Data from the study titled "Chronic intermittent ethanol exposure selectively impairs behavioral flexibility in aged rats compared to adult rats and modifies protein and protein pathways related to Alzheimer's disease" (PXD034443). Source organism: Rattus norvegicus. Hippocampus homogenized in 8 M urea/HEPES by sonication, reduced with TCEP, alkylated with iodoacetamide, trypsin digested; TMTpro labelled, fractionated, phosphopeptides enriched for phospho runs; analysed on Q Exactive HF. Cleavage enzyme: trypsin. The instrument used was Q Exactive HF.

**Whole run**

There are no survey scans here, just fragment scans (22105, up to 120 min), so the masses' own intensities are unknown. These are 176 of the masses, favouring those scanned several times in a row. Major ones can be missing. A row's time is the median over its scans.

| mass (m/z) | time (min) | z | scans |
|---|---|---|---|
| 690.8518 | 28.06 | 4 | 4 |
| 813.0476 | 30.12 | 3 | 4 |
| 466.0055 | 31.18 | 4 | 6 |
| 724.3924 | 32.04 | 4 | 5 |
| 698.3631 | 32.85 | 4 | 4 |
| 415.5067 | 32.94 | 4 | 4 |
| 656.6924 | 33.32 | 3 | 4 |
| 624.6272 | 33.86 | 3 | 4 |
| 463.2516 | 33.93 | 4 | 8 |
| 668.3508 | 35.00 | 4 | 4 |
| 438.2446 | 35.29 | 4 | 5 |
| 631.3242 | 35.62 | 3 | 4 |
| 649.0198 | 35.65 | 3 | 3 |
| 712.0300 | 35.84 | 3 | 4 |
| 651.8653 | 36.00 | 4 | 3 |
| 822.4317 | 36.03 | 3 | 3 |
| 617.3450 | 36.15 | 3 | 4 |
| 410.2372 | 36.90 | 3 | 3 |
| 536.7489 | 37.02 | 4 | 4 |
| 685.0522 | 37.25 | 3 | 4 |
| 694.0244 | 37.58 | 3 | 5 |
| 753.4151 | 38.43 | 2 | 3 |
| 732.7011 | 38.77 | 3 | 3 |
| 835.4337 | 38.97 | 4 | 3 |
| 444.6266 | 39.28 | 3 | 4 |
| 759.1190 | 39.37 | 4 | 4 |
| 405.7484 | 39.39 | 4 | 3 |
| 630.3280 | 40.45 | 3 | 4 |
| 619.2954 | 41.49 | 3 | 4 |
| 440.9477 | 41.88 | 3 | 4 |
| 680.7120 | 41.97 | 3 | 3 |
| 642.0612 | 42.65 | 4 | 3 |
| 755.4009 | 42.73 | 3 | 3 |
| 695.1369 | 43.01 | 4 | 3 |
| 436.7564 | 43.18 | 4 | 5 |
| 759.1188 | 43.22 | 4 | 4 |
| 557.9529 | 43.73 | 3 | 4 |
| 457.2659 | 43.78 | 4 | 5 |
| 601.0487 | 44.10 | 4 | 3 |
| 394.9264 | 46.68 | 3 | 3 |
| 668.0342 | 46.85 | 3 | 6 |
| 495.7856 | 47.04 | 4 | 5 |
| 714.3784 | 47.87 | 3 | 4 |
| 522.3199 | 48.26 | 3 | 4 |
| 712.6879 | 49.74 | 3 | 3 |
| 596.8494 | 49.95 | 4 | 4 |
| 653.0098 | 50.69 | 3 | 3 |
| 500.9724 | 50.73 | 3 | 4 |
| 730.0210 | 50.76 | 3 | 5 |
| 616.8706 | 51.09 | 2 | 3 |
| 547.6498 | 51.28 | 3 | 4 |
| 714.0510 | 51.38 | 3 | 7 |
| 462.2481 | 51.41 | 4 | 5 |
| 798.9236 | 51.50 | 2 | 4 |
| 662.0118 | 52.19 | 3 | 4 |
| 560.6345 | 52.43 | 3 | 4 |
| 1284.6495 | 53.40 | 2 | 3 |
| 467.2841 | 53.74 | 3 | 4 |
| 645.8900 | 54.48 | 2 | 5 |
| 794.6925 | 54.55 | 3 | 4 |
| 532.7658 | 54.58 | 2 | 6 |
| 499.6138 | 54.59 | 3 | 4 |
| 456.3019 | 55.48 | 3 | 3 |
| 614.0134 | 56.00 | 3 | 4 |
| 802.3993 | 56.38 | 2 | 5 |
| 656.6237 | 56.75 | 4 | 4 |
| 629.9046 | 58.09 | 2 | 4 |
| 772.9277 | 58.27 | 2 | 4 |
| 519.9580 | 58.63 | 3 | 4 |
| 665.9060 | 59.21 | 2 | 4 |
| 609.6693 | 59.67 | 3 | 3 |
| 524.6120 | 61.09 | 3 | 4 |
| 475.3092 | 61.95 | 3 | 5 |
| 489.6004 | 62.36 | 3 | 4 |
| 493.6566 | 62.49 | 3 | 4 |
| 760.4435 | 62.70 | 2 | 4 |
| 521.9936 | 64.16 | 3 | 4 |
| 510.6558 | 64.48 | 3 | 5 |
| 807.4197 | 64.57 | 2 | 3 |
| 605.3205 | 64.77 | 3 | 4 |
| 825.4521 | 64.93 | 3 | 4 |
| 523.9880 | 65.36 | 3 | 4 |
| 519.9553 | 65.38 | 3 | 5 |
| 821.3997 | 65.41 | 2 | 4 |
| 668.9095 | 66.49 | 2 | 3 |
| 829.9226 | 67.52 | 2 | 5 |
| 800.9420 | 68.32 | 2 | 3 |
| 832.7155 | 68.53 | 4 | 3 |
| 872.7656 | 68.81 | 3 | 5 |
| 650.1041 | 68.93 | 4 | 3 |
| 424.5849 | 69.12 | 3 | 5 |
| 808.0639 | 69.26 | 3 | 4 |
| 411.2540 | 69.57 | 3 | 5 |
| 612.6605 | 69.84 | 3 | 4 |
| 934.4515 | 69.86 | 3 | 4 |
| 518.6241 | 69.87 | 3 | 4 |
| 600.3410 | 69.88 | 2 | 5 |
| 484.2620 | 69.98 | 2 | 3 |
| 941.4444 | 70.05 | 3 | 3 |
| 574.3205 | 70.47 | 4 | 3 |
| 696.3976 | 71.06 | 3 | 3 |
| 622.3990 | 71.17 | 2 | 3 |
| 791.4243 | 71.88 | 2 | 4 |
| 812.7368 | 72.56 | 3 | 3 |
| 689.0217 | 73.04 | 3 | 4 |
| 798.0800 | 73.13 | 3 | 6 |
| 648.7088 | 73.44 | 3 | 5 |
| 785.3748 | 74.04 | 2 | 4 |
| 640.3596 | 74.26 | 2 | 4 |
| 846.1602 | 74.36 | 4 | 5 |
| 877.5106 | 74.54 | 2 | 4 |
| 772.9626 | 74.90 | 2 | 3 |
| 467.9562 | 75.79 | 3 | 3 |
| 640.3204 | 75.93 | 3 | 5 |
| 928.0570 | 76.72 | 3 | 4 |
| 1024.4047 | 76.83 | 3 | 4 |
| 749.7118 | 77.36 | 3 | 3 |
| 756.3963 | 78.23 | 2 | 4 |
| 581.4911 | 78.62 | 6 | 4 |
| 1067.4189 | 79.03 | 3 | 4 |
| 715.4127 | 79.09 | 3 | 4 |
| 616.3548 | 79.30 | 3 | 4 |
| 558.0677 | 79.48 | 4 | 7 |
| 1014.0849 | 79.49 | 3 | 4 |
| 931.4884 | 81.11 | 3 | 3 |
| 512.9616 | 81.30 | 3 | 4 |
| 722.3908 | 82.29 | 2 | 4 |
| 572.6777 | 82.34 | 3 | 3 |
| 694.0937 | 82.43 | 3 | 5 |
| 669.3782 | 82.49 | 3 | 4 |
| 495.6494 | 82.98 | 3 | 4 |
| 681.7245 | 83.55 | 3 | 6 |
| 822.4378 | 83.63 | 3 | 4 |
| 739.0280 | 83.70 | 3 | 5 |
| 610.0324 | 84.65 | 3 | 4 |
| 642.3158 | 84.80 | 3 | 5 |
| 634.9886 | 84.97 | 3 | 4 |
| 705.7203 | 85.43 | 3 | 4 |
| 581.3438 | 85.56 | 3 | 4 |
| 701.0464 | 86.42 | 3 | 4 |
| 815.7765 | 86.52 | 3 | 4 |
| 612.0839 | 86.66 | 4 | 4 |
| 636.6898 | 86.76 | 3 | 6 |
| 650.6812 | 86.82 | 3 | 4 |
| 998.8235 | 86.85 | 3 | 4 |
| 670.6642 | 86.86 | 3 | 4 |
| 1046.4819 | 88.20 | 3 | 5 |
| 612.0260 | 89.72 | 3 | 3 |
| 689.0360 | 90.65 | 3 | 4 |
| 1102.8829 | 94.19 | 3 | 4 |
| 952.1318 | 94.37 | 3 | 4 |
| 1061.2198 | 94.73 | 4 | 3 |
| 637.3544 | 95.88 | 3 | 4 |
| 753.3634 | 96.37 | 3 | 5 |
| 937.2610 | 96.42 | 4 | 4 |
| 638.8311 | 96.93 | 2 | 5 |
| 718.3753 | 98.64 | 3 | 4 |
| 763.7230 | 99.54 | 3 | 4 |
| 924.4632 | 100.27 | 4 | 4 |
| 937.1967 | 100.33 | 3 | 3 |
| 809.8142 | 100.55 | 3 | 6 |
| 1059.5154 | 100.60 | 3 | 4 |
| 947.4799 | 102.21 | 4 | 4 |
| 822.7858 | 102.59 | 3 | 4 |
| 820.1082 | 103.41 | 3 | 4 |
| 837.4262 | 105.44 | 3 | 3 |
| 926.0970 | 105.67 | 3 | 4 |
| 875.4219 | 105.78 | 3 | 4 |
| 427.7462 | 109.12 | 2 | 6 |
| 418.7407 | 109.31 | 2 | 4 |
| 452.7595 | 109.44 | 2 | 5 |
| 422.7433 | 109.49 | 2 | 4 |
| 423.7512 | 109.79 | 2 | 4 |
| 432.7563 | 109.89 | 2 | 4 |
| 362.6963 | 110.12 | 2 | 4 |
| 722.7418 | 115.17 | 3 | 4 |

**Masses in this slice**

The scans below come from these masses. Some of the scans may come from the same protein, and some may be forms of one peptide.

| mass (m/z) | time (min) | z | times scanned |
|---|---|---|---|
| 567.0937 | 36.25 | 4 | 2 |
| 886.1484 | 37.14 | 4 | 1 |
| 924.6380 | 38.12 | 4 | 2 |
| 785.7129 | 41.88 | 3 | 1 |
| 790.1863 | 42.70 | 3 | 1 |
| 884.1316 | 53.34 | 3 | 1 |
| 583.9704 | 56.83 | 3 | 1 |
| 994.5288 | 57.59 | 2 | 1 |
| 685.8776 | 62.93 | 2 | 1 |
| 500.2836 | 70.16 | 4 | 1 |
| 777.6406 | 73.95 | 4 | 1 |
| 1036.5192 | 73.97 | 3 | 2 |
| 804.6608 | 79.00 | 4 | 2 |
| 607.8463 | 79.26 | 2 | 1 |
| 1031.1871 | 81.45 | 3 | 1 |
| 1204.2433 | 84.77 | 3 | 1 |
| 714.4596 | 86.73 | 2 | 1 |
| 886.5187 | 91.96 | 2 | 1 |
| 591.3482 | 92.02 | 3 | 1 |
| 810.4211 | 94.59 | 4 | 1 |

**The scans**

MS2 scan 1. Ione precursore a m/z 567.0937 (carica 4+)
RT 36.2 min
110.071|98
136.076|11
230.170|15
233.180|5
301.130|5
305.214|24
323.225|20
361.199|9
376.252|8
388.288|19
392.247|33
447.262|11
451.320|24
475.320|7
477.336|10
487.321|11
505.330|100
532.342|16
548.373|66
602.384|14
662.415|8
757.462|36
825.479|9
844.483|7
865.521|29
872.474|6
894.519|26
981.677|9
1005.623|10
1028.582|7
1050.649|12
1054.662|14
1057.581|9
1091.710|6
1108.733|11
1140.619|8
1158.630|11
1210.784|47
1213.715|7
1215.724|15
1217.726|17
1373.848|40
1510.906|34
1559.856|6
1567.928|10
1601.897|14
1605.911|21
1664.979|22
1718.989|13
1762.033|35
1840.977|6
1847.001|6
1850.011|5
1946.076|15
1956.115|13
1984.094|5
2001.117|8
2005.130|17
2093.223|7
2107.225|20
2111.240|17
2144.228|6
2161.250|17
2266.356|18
Peak labels:
ion	m/z
b2	505.330
imm. H	110.071
y2	548.373
b1	392.247
y1	451.320
intact tag	305.214
b3	602.384
imm. Y	136.076
y4	1108.733
b2-H2O	487.321
b6++	447.262
a2	477.336
internal-YTQK(tmtpro)	825.479
internal-TQK(tmtpro)	662.415
y4-NH3	1091.710
Matches: {"(tmtpro)-SLPPGHYTQK(tmtpro)PK(tmtpro)": "99%"}

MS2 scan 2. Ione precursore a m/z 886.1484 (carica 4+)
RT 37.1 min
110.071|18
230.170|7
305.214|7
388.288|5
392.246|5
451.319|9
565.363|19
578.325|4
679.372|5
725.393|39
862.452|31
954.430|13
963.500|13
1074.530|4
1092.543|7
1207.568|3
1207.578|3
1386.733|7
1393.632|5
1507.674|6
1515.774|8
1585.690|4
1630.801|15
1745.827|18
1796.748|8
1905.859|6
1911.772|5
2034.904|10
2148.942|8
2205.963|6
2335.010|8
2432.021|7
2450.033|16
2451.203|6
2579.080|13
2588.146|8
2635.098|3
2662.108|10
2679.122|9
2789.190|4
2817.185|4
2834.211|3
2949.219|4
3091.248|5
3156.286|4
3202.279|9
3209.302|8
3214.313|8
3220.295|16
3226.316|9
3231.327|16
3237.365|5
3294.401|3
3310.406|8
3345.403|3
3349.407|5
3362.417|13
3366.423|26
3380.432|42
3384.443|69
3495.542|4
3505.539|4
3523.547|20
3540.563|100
Peak labels:
ion	m/z
y3	725.393
y4	862.452
y2	565.363
b9	1745.827
imm. H	110.071
b15	2450.033
b8	1630.801
y5	963.500
b5	954.430
b16	2579.080
b11	2034.904
b17-H2O	2662.108
y1	451.319
b12	2148.942
b14	2335.010
y12	1796.748
b7	1515.774
y16	2588.146
b6	1386.733
y6	1092.543
b15-H2O	2432.021
intact tag	305.214
b10	1905.859
y10	1507.674
b13	2205.963
y9	1393.632
y13	1911.772
b20	3091.248
b3	679.372
b1	392.246
a18	2789.190
b2	578.325
b18	2817.185
y6-H2O	1074.530
y7	1207.568
Matches: {"(tmtpro)-SWTC(cam)DK(tmtpro)EDDC(cam)ENGEDETHC(cam)NK(tmtpro)": "99%"}

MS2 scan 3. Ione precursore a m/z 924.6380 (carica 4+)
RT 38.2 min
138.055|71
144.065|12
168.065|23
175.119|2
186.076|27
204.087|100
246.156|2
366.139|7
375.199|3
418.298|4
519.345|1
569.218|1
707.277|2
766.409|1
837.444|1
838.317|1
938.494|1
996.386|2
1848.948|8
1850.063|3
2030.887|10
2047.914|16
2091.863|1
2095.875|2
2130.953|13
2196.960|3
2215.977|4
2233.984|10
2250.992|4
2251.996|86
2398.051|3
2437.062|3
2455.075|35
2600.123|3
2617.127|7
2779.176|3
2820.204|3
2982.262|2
Peak labels:
ion	m/z
oxonium HexNAc	204.087
oxonium HexNAc fragment	138.055
oxonium HexNAc-H2O	186.076
oxonium HexNAc-2H2O	168.065
Y0	2047.914
oxonium HexNAc fragment	144.065
oxonium HexHexNAc	366.139
Y1	2250.992
b1	418.298
y3	375.199
Y2+Fuc	2600.123
y6	707.277
y9	996.386
y2	246.156
y1	175.119
b6	938.494
b2	519.345
b5	837.444
y7	838.317
b4	766.409
Matches: {"(tmtpro)-LTSC(cam)ATNASMC(cam)GDEAR carrying about 1648 Da of N-glycan of unsettled composition": "90%"}

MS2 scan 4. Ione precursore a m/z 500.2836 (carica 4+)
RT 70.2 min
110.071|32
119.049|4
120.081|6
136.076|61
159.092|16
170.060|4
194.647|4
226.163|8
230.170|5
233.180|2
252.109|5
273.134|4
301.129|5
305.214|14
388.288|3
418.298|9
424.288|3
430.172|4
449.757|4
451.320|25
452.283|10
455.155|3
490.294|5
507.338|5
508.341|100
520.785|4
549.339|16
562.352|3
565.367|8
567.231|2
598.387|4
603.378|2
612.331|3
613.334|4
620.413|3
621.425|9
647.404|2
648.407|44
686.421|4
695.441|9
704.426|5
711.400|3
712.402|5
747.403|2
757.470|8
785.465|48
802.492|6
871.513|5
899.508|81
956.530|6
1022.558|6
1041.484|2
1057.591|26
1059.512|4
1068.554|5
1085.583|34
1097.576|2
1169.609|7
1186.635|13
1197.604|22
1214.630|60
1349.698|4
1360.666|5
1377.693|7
Peak labels:
ion	m/z
y2	508.341
b5	899.508
imm. Y	136.076
b7	1214.630
b4	785.465
b3	648.407
b6	1085.583
imm. H	110.071
a6	1057.591
y1	451.320
b7-NH3	1197.604
imm. W	159.092
b2	549.339
intact tag	305.214
a7	1186.635
y3	621.425
b1	418.298
y1++	226.163
a4	757.470
b8	1377.693
b8-NH3	1360.666
a5	871.513
internal-HN	252.109
b6-NH3	1068.554
internal-NW	301.129
internal-NWE	430.172
internal-NW-CO	273.134
a8	1349.698
a3	620.413
internal-HNWE	567.231
Matches: {"(tmtpro)-LMVHNWEYLGK(tmtpro)": "99%"}

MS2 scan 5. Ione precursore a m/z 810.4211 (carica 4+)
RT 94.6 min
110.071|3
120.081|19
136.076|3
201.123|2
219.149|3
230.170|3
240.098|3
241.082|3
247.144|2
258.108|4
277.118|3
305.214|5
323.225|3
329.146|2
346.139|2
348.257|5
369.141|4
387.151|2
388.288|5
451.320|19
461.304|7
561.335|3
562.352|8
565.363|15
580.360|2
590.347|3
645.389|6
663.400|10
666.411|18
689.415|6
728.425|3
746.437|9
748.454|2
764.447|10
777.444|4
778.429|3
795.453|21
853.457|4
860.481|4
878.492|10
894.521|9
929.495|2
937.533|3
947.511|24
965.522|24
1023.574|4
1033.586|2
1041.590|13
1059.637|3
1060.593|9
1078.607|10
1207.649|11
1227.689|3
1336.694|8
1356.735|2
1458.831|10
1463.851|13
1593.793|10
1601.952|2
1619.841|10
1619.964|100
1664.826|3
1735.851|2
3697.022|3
Peak labels:
ion	m/z
b7-H2O	947.511
b7	965.522
y4	795.453
y1	451.320
imm. F	120.081
y3	666.411
y2	565.363
y6	1041.590
b9	1207.649
b5	764.447
b4	663.400
b6	878.492
b12	1593.793
b8	1078.607
precursor++	1619.841
b5-H2O	746.437
y5	894.521
b8-H2O	1060.593
b3	562.352
b10	1336.694
b2	461.304
b4-H2O	645.389
intact tag	305.214
b6-H2O	860.481
internal-EQ	258.108
y6-H2O	1023.574
internal-EEQ-H2O	369.141
y4-H2O	777.444
internal-EQ-H2O	240.098
y4-NH3	778.429
b13	1664.826
internal-FE	277.118
y8	1227.689
internal-VF-CO	219.149
a7	937.533
internal-EEQ	387.151
internal-VT	201.123
internal-QEA	329.146
internal-VF	247.144
y9	1356.735
Matches: {"(tmtpro)-GVTTTNSLEEQEAAFESVFVETNK(tmtpro)": "99%"}

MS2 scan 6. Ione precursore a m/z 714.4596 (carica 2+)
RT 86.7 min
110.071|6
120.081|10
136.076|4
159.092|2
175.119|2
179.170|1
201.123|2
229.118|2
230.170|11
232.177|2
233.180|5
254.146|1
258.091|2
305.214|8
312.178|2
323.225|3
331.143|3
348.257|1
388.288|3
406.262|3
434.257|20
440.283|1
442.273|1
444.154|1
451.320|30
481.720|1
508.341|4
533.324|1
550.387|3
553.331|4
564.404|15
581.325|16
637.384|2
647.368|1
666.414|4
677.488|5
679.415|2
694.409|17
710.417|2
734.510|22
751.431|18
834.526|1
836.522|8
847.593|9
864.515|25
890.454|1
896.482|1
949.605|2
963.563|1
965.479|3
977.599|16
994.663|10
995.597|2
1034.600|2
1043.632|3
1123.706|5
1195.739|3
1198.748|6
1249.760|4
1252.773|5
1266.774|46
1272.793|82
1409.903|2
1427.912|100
Peak labels:
ion	m/z
precursor	1427.912
y1	451.320
b5	864.515
y4	734.510
b1	434.257
b4	751.431
b3	694.409
b2	581.325
b6	977.599
y2	564.404
y6	994.663
imm. F	120.081
y5	847.593
intact tag	305.214
a5	836.522
y3	677.488
a3	666.414
a2	553.331
a1	406.262
a6	949.605
Matches: {"(tmtpro)-EFLGLLK(tmtpro)": "99%"}

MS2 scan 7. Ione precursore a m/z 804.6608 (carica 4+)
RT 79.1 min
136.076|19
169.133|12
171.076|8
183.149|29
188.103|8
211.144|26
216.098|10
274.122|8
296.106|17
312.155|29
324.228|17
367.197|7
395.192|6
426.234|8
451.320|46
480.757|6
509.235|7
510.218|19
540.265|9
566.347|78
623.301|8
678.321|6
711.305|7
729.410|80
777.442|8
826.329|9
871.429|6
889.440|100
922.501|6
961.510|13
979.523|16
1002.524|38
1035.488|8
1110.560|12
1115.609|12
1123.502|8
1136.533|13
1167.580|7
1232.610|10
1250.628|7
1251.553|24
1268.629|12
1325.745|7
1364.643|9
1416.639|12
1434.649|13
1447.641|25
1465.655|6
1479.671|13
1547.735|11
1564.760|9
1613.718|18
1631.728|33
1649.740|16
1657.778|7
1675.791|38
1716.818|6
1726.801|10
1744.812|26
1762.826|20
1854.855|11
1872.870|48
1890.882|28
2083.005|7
Peak labels:
ion	m/z
y4	889.440
y3	729.410
y2	566.347
b18-H2O	1872.870
y1	451.320
y5	1002.524
b16-H2O	1631.728
internal-PVD	312.155
internal-PL-CO	183.149
b18	1890.882
b17-H2O	1744.812
internal-PL	211.144
b14-H2O	1447.641
b17	1762.826
b5-NH3	510.218
imm. Y	136.076
internal-PLL	324.228
b16	1649.740
y6	1115.609
b2	216.098
internal-PVDID	540.265
a2	188.103
b6-NH3	623.301
internal-PSLQ	426.234
internal-IC(cam)	274.122
b20-H2O	2083.005
b5-H2O	509.235
y8	1325.745
y4-H2O	871.429
b4-NH3	395.192
b14	1465.655
Matches: {"QSPVDIDTGTAQHDPSLQPLLIC(cam)YDK(tmtpro)": "90%"}

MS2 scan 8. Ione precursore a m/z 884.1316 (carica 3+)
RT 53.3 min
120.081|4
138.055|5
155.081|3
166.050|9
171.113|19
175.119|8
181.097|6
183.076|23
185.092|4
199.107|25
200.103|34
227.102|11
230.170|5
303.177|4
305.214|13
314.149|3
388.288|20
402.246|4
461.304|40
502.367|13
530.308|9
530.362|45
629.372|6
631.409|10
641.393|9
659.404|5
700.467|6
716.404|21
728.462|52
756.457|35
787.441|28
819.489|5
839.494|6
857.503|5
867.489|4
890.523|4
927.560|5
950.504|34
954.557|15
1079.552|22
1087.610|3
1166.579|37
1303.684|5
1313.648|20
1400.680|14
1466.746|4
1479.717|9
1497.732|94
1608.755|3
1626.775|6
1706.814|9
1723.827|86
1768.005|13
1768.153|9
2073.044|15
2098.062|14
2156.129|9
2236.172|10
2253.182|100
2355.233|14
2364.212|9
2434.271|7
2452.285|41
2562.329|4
Peak labels:
ion	m/z
y17	2253.182
y13	1497.732
y15	1723.827
internal-PTPK(tmtpro)	728.462
internal-PK(tmtpro)	530.362
y10	1166.579
internal-PK(tmtpro)PE	756.457
b2	200.103
y8	950.504
y7	787.441
internal-PT	199.107
b2-NH3	183.076
y9	1079.552
y6	716.404
y11	1313.648
internal-PT-CO	171.113
internal-PTPK(tmtpro)PE	954.557
y12	1400.680
internal-PK(tmtpro)-CO	502.367
intact tag	305.214
internal-PE	227.102
internal-TPK(tmtpro)	631.409
y17-NH3	2236.172
y15-NH3	1706.814
y16	2156.129
y13-H2O	1479.717
internal-K(tmtpro)PE-H2O	641.393
y4	530.308
y1	175.119
y19-NH3	2434.271
y14	1626.775
internal-PT-H2O	181.097
y5	629.372
internal-K(tmtpro)PE	659.404
b6	927.560
y2	303.177
imm. F	120.081
internal-PS	185.092
y20-NH3	2562.329
y3	402.246
y14-H2O	1608.755
Matches: {"AQPTPK(tmtpro)PEPSFSEYASVQVQR": "99%"}

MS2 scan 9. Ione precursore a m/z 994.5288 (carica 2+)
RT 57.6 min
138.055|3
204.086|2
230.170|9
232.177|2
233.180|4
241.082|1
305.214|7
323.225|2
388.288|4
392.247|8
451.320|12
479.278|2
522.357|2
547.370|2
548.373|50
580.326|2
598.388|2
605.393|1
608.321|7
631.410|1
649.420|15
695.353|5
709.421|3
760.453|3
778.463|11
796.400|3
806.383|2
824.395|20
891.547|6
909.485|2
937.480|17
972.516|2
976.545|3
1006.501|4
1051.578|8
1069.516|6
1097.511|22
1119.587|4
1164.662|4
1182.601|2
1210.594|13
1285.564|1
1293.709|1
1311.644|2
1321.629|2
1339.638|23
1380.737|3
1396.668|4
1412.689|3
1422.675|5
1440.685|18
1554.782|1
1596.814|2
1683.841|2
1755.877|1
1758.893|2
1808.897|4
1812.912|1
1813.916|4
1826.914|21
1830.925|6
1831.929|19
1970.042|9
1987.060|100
Peak labels:
ion	m/z
y2	548.373
b9	1339.638
b7	1097.511
b5	824.395
b10	1440.685
b6	937.480
y3	649.420
b8	1210.594
y1	451.320
y4	778.463
b1	392.247
y6	1051.578
intact tag	305.214
b3	608.321
a7	1069.516
y5	891.547
b10-H2O	1422.675
b4	695.353
y7	1164.662
a5	796.400
y4-H2O	760.453
y9	1380.737
a10	1412.689
b2	479.278
a8	1182.601
a3	580.326
y11	1596.814
b5-H2O	806.383
a9	1311.644
a6	909.485
b9-H2O	1321.629
y3-H2O	631.410
y8	1293.709
Matches: {"(tmtpro)-SSESELC(cam)IETPK(tmtpro)": "99%"}

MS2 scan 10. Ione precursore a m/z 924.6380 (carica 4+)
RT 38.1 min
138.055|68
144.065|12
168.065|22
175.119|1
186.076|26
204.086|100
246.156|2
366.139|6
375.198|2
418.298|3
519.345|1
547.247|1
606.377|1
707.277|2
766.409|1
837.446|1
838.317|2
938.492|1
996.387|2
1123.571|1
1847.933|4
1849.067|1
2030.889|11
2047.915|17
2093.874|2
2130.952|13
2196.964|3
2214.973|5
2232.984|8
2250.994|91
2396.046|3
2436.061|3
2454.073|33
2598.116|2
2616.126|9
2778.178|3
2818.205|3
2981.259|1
Peak labels:
ion	m/z
oxonium HexNAc	204.086
Y1	2250.994
oxonium HexNAc fragment	138.055
Y2	2454.073
oxonium HexNAc-H2O	186.076
oxonium HexNAc-2H2O	168.065
Y0	2047.915
oxonium HexNAc fragment	144.065
Y3	2616.126
oxonium HexHexNAc	366.139
b1	418.298
Y4	2778.178
y3	375.198
y6	707.277
y2	246.156
y9	996.387
y7	838.317
b2	519.345
b5	837.446
y1	175.119
b4	766.409
b8	1123.571
b6	938.492
b3	606.377
y5	547.247
Matches: {"(tmtpro)-LTSC(cam)ATNASMC(cam)GDEAR with an N-glycan of about 1648 Da, composition not settled": "90%"}

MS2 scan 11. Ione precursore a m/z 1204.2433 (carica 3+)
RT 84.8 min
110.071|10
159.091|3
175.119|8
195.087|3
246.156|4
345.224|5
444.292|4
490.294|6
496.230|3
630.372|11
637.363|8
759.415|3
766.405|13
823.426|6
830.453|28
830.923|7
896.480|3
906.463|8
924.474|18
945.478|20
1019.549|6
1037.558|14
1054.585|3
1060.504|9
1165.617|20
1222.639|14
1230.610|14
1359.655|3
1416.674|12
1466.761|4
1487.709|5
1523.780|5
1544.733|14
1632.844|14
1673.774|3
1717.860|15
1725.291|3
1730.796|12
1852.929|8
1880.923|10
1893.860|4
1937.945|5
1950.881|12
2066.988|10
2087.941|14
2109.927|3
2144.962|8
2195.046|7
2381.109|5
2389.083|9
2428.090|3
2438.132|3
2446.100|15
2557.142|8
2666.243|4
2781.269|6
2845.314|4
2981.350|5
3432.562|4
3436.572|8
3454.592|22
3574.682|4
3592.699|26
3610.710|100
Peak labels:
ion	m/z
precursor	3610.710
y7	830.453
b9	1165.617
y8	945.478
b7	924.474
y24	2446.100
b15	1717.860
b8	1037.558
b10	1222.639
y20	2087.941
y11	1230.610
y15	1544.733
b5	766.405
y19	1950.881
y13	1416.674
y17	1730.796
y5	630.372
imm. H	110.071
b16	1880.923
b18	2066.988
y9	1060.504
y23	2389.083
y1	175.119
a16	1852.929
y21	2144.962
y25-NH3	2557.142
b4	637.363
b7-H2O	906.463
b14++	830.923
b20	2195.046
b6	823.426
b26	2781.269
b8-H2O	1019.549
b3	490.294
b22	2381.109
b17	1937.945
b28	2981.350
b13	1523.780
y3	345.224
y14	1487.709
y28	2845.314
y2	246.156
y18	1893.860
b25	2666.243
b12	1466.761
y4	444.292
y24-H2O	2428.090
a7	896.480
b23	2438.132
internal-PFGHG	496.230
y6	759.415
y12	1359.655
y16	1673.774
imm. W	159.091
internal-GH	195.087
Matches: {"(tmtpro)-GGAFEGTLQGPFGHGYGEGAGEGIDDAEWVVAR": "99%"}

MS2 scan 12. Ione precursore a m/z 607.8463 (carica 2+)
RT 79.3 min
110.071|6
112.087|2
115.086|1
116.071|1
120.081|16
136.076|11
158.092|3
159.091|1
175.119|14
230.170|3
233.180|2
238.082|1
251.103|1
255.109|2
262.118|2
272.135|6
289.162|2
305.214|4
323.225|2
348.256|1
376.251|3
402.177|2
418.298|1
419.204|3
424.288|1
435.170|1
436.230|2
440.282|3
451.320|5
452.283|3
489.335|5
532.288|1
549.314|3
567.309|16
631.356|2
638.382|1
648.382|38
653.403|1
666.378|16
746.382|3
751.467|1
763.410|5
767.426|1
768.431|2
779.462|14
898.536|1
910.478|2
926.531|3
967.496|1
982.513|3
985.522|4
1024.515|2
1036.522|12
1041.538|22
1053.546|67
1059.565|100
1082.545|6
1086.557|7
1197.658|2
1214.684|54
Peak labels:
ion	m/z
precursor	1214.684
y5	648.382
b2	567.309
imm. F	120.081
b3	666.378
b4	779.462
y1	175.119
y2-NH3	272.135
y6	763.410
intact tag	305.214
y4	549.314
y3-NH3	419.204
b5	926.531
y1-NH3	158.092
y6-NH3	746.382
b1	452.283
imm. R-NH3	112.087
y2	289.162
y3	436.230
y5-NH3	631.356
a3	638.382
y4-NH3	532.288
a4	751.467
a1	424.288
a5	898.536
Matches: {"(tmtpro)-FDVLFNR": "99%"}

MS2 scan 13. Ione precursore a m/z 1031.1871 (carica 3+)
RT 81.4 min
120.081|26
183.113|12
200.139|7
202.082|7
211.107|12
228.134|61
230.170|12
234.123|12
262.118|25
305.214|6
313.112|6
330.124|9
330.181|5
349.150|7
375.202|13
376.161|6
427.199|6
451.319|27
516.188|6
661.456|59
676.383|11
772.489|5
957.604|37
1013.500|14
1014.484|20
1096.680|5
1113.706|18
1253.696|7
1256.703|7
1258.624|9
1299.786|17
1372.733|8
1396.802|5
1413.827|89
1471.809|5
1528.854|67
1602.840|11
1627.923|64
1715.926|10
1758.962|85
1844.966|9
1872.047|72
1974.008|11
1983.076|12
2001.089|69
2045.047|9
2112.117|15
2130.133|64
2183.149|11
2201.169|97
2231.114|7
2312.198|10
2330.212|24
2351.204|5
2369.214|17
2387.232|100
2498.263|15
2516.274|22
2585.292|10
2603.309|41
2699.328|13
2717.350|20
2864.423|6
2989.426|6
Peak labels:
ion	m/z
y18	2387.232
y16	2201.169
y9	1413.827
y12	1758.962
y13	1872.047
y14	2001.089
y10	1528.854
y11	1627.923
y15	2130.133
b2	228.134
y3	661.456
y20	2603.309
y6	957.604
y1	451.319
imm. F	120.081
internal-NF	262.118
y17	2330.212
y19	2516.274
y21	2717.350
y7	1113.706
y8	1299.786
y18-H2O	2369.214
y19-H2O	2498.263
y15-H2O	2112.117
b3	375.202
y21-H2O	2699.328
y14-H2O	1983.076
internal-NF-CO	234.123
b2-NH3	211.107
y16-H2O	2183.149
y20-H2O	2585.292
y17-H2O	2312.198
internal-NS	202.082
internal-FNS	349.150
a2	200.139
intact tag	305.214
y22	2864.423
internal-NFN	376.161
y7-NH3	1096.680
y9-NH3	1396.802
y4-NH3	772.489
Matches: {"LNFNSEGEAEELMVDNWRPAQPLK(tmtpro)": "99%"}

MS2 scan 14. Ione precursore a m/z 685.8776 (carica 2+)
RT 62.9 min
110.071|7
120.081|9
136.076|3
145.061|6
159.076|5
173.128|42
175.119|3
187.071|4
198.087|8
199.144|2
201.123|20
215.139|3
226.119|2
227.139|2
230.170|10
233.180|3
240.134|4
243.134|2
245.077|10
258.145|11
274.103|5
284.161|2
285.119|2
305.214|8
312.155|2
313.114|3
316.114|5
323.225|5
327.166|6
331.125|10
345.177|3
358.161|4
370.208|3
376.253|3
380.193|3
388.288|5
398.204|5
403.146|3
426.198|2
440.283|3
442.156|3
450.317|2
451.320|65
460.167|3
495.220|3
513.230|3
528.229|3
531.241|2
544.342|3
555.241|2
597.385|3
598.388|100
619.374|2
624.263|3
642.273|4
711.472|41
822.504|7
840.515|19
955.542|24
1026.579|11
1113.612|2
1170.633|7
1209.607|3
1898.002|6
Peak labels:
ion	m/z
y2	598.388
y1	451.320
a2	173.128
y3	711.472
y5	955.542
b2	201.123
y4	840.515
b3	258.145
y6	1026.579
internal-DE	245.077
internal-GSAD	331.125
imm. F	120.081
intact tag	305.214
y8	1170.633
y4-H2O	822.504
internal-GS	145.061
b4-H2O	327.166
internal-SAD	274.103
internal-ADE	316.114
internal-SA	159.076
b5-H2O	398.204
internal-AD	187.071
b3-H2O	240.134
b7-H2O	642.273
internal-DEL	358.161
b6-H2O	513.230
b4	345.177
internal-SADE	403.146
internal-EL-CO	215.139
b6	531.241
internal-EL	243.134
y7	1113.612
Matches: {"SLGSADELFK(tmtpro)": "99%"}

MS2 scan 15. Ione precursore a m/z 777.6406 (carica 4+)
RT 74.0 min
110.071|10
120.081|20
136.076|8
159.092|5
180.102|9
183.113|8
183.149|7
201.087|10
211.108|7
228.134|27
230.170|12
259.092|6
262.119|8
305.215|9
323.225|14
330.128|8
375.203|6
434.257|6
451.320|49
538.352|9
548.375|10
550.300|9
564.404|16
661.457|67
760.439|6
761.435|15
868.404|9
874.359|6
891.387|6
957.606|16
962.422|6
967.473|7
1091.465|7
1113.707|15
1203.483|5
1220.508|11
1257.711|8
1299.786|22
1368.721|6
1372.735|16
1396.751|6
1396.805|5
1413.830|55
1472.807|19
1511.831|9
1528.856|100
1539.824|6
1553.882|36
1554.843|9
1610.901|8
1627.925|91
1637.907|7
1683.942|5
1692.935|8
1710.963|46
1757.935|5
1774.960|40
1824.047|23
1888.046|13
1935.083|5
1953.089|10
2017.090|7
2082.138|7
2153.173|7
Compared with scan 13, this peptide measures about 15.99 Da heavier. Shared peaks include scan 13's y1, y3, y6, y7, y8, y9, y10 and y11. Moved by the same mass: that scan's y12 to 1774.960, y13 to 1888.046, y14 to 2017.090.
Peak labels:
ion	m/z
y10	1528.856
y11	1627.925
y3	661.457
y9	1413.830
y1	451.320
y12-CH4SO	1710.963
y12	1774.960
b2	228.134
y13-CH4SO	1824.047
y8	1299.786
imm. F	120.081
y6	957.606
y2	564.404
y7	1113.707
y13	1888.046
b11	1220.508
y14-CH4SO	1953.089
internal-EA	201.087
intact tag	305.215
y10-NH3	1511.831
internal-NF	262.119
internal-EAE	330.128
y11-NH3	1610.901
b10	1091.465
b2-NH3	211.108
y16-CH4SO	2153.173
y14	2017.090
y15-CH4SO	2082.138
b8	891.387
b9	962.422
internal-EE	259.092
b8-NH3	874.359
b3	375.203
y9-NH3	1396.805
imm. W	159.092
y12-NH3	1757.935
b11-NH3	1203.483
Matches: {"LNFNSEGEAEELM(ox)VDNWRPAQPLK(tmtpro)": "98%"}

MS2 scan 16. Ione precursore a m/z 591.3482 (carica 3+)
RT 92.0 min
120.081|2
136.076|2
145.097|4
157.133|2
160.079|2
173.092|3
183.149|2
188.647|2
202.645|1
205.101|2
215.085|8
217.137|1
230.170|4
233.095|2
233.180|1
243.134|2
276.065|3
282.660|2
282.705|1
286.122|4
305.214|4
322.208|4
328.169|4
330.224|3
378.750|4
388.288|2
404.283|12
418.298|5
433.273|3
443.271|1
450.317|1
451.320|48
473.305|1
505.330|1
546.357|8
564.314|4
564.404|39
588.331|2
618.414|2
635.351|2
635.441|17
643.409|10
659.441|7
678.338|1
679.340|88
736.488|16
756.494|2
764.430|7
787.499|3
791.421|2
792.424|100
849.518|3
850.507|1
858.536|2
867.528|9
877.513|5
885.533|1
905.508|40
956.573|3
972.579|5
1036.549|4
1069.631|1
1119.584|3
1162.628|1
Peak labels:
ion	m/z
b4	792.424
b3	679.340
y1	451.320
b5	905.508
y2	564.404
y3	635.441
y4	736.488
b1	404.283
y5	867.528
internal-MT-H2O	215.085
a4	764.430
a5	877.513
intact tag	305.214
b2	564.314
b6	1036.549
internal-TA-CO	145.097
internal-C(cam)D	276.065
b7-H2O	1119.584
y5-H2O	849.518
internal-TA	173.092
internal-MT	233.095
y3-NH3	618.414
internal-MT-CO	205.101
y5-NH3	850.507
y2++	282.705
Matches: {"(tmtpro)-VC(cam)DLIMTAIK(tmtpro)": "99%"}

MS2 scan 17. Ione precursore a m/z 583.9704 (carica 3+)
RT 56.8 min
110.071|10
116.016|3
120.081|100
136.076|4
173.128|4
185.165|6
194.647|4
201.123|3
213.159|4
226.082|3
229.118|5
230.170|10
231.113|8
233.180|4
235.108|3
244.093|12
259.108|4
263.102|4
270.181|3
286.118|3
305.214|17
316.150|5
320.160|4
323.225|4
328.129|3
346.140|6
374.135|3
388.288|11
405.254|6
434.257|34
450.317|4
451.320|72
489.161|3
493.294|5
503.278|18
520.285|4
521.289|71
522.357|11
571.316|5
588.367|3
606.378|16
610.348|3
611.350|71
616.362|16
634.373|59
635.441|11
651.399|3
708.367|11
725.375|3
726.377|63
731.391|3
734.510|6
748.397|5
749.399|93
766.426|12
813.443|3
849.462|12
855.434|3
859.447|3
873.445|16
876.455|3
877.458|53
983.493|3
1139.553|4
Peak labels:
ion	m/z
imm. F	120.081
b4	749.399
y1	451.320
b2	521.289
y2	611.350
y3	726.377
b3	634.373
b5	877.458
b1	434.257
b2-H2O	503.278
intact tag	305.214
a3	606.378
b3-H2O	616.362
y4	873.445
a5	849.462
internal-DQ	244.093
y3-H2O	708.367
a2	493.294
internal-LD	229.118
internal-SLD	316.150
b7	1139.553
internal-FD	263.102
internal-SL-CO	173.128
internal-FD-CO	235.108
y4-H2O	855.434
internal-SL	201.123
b5-H2O	859.447
y5-H2O	983.493
b4-H2O	731.391
Matches: {"(tmtpro)-ESLDQFDC(cam)K(tmtpro)": "99%"}

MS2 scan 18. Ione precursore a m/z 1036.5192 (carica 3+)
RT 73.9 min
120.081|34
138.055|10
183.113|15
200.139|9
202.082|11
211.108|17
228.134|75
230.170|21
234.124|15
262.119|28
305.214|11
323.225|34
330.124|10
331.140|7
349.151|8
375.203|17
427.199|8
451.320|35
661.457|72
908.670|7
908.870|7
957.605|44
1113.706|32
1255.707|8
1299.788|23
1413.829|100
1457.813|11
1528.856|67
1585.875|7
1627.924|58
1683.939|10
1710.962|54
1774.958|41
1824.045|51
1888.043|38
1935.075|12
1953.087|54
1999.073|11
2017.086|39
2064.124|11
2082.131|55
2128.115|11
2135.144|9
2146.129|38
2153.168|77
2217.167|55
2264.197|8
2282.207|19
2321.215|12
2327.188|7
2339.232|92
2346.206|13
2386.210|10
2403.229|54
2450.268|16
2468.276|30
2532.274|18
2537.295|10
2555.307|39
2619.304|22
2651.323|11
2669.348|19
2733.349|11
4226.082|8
The same neutral mass as scan 15, in a different charge state and at about the same time. Recurring here: scan 15's y7, y8, y9, y10, y11, y12, y13 and y14.
Peak labels:
ion	m/z
y9	1413.829
y18-CH4SO	2339.232
y16-CH4SO	2153.168
b2	228.134
y3	661.457
y10	1528.856
y11	1627.924
y15-CH4SO	2082.131
y16	2217.167
y12-CH4SO	1710.962
y18	2403.229
y14-CH4SO	1953.087
y13-CH4SO	1824.045
y6	957.605
y12	1774.958
y20-CH4SO	2555.307
y14	2017.086
y15	2146.129
y13	1888.043
y1	451.320
imm. F	120.081
y7	1113.706
y19-CH4SO	2468.276
internal-NF	262.119
y8	1299.788
y20	2619.304
y21-CH4SO	2669.348
y17-CH4SO	2282.207
y19	2532.274
b3	375.203
b2-NH3	211.108
internal-NF-CO	234.124
y17	2346.206
y21	2733.349
internal-NS	202.082
y15-H2O	2128.115
intact tag	305.214
y14-H2O	1999.073
y18-NH3	2386.210
a2	200.139
internal-FNS	349.151
internal-FNS-H2O	331.140
Matches: {"LNFNSEGEAEELM(ox)VDNWRPAQPLK(tmtpro)": "99%"}

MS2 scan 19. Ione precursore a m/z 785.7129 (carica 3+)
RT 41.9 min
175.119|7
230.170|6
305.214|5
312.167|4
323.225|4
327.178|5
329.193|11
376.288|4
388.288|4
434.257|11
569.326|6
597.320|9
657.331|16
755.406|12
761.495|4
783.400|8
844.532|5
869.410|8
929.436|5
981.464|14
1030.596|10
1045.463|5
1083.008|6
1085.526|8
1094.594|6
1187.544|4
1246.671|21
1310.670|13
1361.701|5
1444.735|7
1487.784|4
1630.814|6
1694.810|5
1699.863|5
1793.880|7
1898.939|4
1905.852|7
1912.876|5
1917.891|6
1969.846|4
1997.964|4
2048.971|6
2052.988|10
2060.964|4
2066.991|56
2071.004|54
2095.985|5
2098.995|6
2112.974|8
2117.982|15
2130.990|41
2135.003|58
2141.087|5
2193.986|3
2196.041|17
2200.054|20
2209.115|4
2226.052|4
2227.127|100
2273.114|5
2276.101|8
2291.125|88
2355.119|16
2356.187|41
Peak labels:
ion	m/z
y9-CH4SO	1246.671
precursor	2355.119
b5-CH4SO	981.464
y9	1310.670
a3	755.406
b1	434.257
y3	329.193
y7-CH4SO	1030.596
b2	597.320
b3	783.400
y1	175.119
y7	1094.594
a2	569.326
intact tag	305.214
y10-CH4SO	1361.701
y5-CH4SO	844.532
b5	1045.463
y12-CH4SO	1694.810
y4	761.495
y3-NH3	312.167
Matches: {"(tmtpro)-EYWM(ox)DSEGEM(ox)K(tmtpro)PGR": "90%"}

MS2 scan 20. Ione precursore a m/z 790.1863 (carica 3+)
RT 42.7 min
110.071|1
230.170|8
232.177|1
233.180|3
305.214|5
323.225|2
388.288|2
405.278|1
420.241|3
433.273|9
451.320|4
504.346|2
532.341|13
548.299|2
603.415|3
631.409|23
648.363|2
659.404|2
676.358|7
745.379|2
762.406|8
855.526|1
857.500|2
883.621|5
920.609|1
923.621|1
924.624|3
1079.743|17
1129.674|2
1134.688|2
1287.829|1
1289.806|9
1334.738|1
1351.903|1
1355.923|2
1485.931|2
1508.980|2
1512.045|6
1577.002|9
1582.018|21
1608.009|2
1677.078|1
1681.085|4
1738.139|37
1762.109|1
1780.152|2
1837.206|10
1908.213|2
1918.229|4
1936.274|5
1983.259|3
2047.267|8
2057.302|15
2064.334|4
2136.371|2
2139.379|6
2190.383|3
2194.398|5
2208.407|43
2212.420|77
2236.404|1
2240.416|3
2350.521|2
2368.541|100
Peak labels:
ion	m/z
precursor	2368.541
y7	1738.139
b3	631.409
y4	1079.743
b2	532.341
y8	1837.206
b1	433.273
b6	1289.806
y5	1512.045
intact tag	305.214
y2	883.621
y9	1936.274
y1	451.320
b9	1918.229
a3	603.415
b5	857.500
internal-PEK(tmtpro)	659.404
b8	1485.931
a2	504.346
internal-PEK(tmtpro)PV	855.526
internal-PEK(tmtpro)PVK(tmtpro)	1287.829
a1	405.278
Matches: {"(tmtpro)-QVVPEK(tmtpro)PVK(tmtpro)K(tmtpro)": "99%"}

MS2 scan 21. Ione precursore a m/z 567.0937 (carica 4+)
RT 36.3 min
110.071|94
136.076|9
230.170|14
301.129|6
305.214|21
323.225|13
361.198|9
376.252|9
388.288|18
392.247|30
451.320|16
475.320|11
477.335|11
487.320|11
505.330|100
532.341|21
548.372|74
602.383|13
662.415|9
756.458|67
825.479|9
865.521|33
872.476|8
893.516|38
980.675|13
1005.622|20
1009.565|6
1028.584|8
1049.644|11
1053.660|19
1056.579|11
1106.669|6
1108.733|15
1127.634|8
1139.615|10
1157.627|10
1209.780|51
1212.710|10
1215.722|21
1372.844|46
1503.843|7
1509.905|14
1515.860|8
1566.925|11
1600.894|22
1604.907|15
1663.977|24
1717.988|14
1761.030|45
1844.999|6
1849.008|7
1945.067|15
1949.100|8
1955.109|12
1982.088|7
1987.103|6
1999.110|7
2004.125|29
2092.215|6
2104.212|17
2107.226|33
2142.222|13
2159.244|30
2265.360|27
The same precursor as scan 1 and at about the same time. Recurring here: that scan's b1, b2, b3, y1, y2 and y4.
Peak labels:
ion	m/z
b2	505.330
imm. H	110.071
y2	548.372
b5	756.458
y5	1209.780
y6	1372.844
y10	1761.030
b6	893.516
a6	865.521
b1	392.247
precursor	2265.360
y9	1663.977
intact tag	305.214
y1	451.320
y4	1108.733
b10	1717.988
y7	1509.905
y3	980.675
b3	602.383
a2	477.335
y8	1566.925
b2-H2O	487.320
b7	1056.579
b8-H2O	1139.615
b8	1157.627
internal-YTQK(tmtpro)	825.479
imm. Y	136.076
internal-TQK(tmtpro)	662.415
a7	1028.584
internal-HY	301.129
Matches: {"(tmtpro)-SLPPGHYTQK(tmtpro)PK(tmtpro)": "99%"}

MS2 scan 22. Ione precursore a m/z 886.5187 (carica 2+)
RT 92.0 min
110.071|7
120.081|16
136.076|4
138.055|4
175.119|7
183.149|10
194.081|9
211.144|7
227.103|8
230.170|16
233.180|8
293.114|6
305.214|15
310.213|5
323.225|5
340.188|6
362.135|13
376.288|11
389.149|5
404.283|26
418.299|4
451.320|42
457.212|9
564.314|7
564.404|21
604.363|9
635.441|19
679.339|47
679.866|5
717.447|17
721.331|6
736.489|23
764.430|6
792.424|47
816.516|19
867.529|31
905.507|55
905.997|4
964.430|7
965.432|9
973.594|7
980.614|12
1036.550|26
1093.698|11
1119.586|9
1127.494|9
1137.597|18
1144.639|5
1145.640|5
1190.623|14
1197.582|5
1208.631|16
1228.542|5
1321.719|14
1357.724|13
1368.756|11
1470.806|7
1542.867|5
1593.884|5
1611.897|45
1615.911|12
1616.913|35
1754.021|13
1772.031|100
The same neutral mass as scan 16, at another charge and at about the same time. The peaks in common include that scan's b4, b5, b6, y1, y2, y3, y4 and y5.
Peak labels:
ion	m/z
precursor	1772.031
b5	905.507
b4	792.424
b3	679.339
y1	451.320
y5	867.529
b6	1036.550
b1	404.283
y4	736.489
y2	564.404
y3	635.441
b7	1137.597
b8	1208.631
intact tag	305.214
b8-H2O	1190.623
b9	1321.719
y6	980.614
y9	1368.756
y7	1093.698
a1	376.288
b7-H2O	1119.586
b2	564.314
a4	764.430
internal-C(cam)DL	389.149
Matches: {"(tmtpro)-VC(cam)DLIMTAIK(tmtpro)": "99%"}

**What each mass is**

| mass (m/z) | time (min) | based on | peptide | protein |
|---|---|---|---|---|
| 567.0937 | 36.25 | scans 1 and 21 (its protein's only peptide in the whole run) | (tmtpro)-SLPPGHYTQK(tmtpro)PK(tmtpro) | Ociad1 (rests on one peptide) |
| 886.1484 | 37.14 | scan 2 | (tmtpro)-SWTC(cam)DK(tmtpro)EDDC(cam)ENGEDETHC(cam)NK(tmtpro) | Lrp1 |
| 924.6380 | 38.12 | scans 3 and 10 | (tmtpro)-LTSC(cam)ATNASMC(cam)GDEAR plus an N-glycan near 1648 Da; its composition is open | Lrp1 |
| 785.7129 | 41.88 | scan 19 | (tmtpro)-EYWM(ox)DSEGEM(ox)K(tmtpro)PGR | Sub1 |
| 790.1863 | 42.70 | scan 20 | (tmtpro)-QVVPEK(tmtpro)PVK(tmtpro)K(tmtpro) | Sub1 |
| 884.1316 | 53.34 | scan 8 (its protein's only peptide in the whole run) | AQPTPK(tmtpro)PEPSFSEYASVQVQR | Sirpa (rests on one peptide) |
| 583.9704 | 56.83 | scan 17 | (tmtpro)-ESLDQFDC(cam)K(tmtpro) | Xpo5 |
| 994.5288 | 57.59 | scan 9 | (tmtpro)-SSESELC(cam)IETPK(tmtpro) | Huwe1 |
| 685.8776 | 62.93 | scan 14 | SLGSADELFK(tmtpro) | Eea1 |
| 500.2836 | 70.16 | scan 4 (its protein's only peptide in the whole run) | (tmtpro)-LMVHNWEYLGK(tmtpro) | Atp6v1h (rests on one peptide) |
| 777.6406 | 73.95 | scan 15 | LNFNSEGEAEELM(ox)VDNWRPAQPLK(tmtpro) | Ca2 |
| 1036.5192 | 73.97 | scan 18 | LNFNSEGEAEELM(ox)VDNWRPAQPLK(tmtpro) | Ca2 |
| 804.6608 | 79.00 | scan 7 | QSPVDIDTGTAQHDPSLQPLLIC(cam)YDK(tmtpro) | Ca2 |
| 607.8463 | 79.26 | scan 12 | (tmtpro)-FDVLFNR | Cwf19l1 |
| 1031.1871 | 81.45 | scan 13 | LNFNSEGEAEELMVDNWRPAQPLK(tmtpro) | Ca2 |
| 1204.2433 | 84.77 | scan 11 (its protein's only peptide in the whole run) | (tmtpro)-GGAFEGTLQGPFGHGYGEGAGEGIDDAEWVVAR | Ehd3 (rests on one peptide) |
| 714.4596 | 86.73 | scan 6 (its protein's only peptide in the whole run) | (tmtpro)-EFLGLLK(tmtpro) | Sacs (rests on one peptide) |
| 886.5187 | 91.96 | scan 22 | (tmtpro)-VC(cam)DLIMTAIK(tmtpro) | Huwe1 |
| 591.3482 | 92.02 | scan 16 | (tmtpro)-VC(cam)DLIMTAIK(tmtpro) | Huwe1 |
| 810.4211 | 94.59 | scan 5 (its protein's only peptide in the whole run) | (tmtpro)-GVTTTNSLEEQEAAFESVFVETNK(tmtpro) | Pex13 (rests on one peptide) |

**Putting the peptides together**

- Scans 2, 3 and 10: 2 peptides of Prolow-density lipoprotein receptor-related protein 1 (Lrp1, G3V928). These scans cover residues 2713-2733 and 3783-3798 of its 4545 residues.
- Scans 7, 13, 15 and 18: 2 peptides of Carbonic anhydrase 2 (Ca2, P27139). These scans cover residues 28-53 and 228-251 of its 260 residues.
- Scans 9, 16 and 22: 2 peptides of E3 ubiquitin-protein ligase HUWE1 (Huwe1, P51593). These scans cover residues 1537-1546 and 3310-3321 of its 4454 residues.
- Scans 19 and 20: 2 peptides of Activated RNA polymerase II transcriptional coactivator p15 (Sub1, Q63396). These scans cover residues 30-39 and 87-100 of its 127 residues.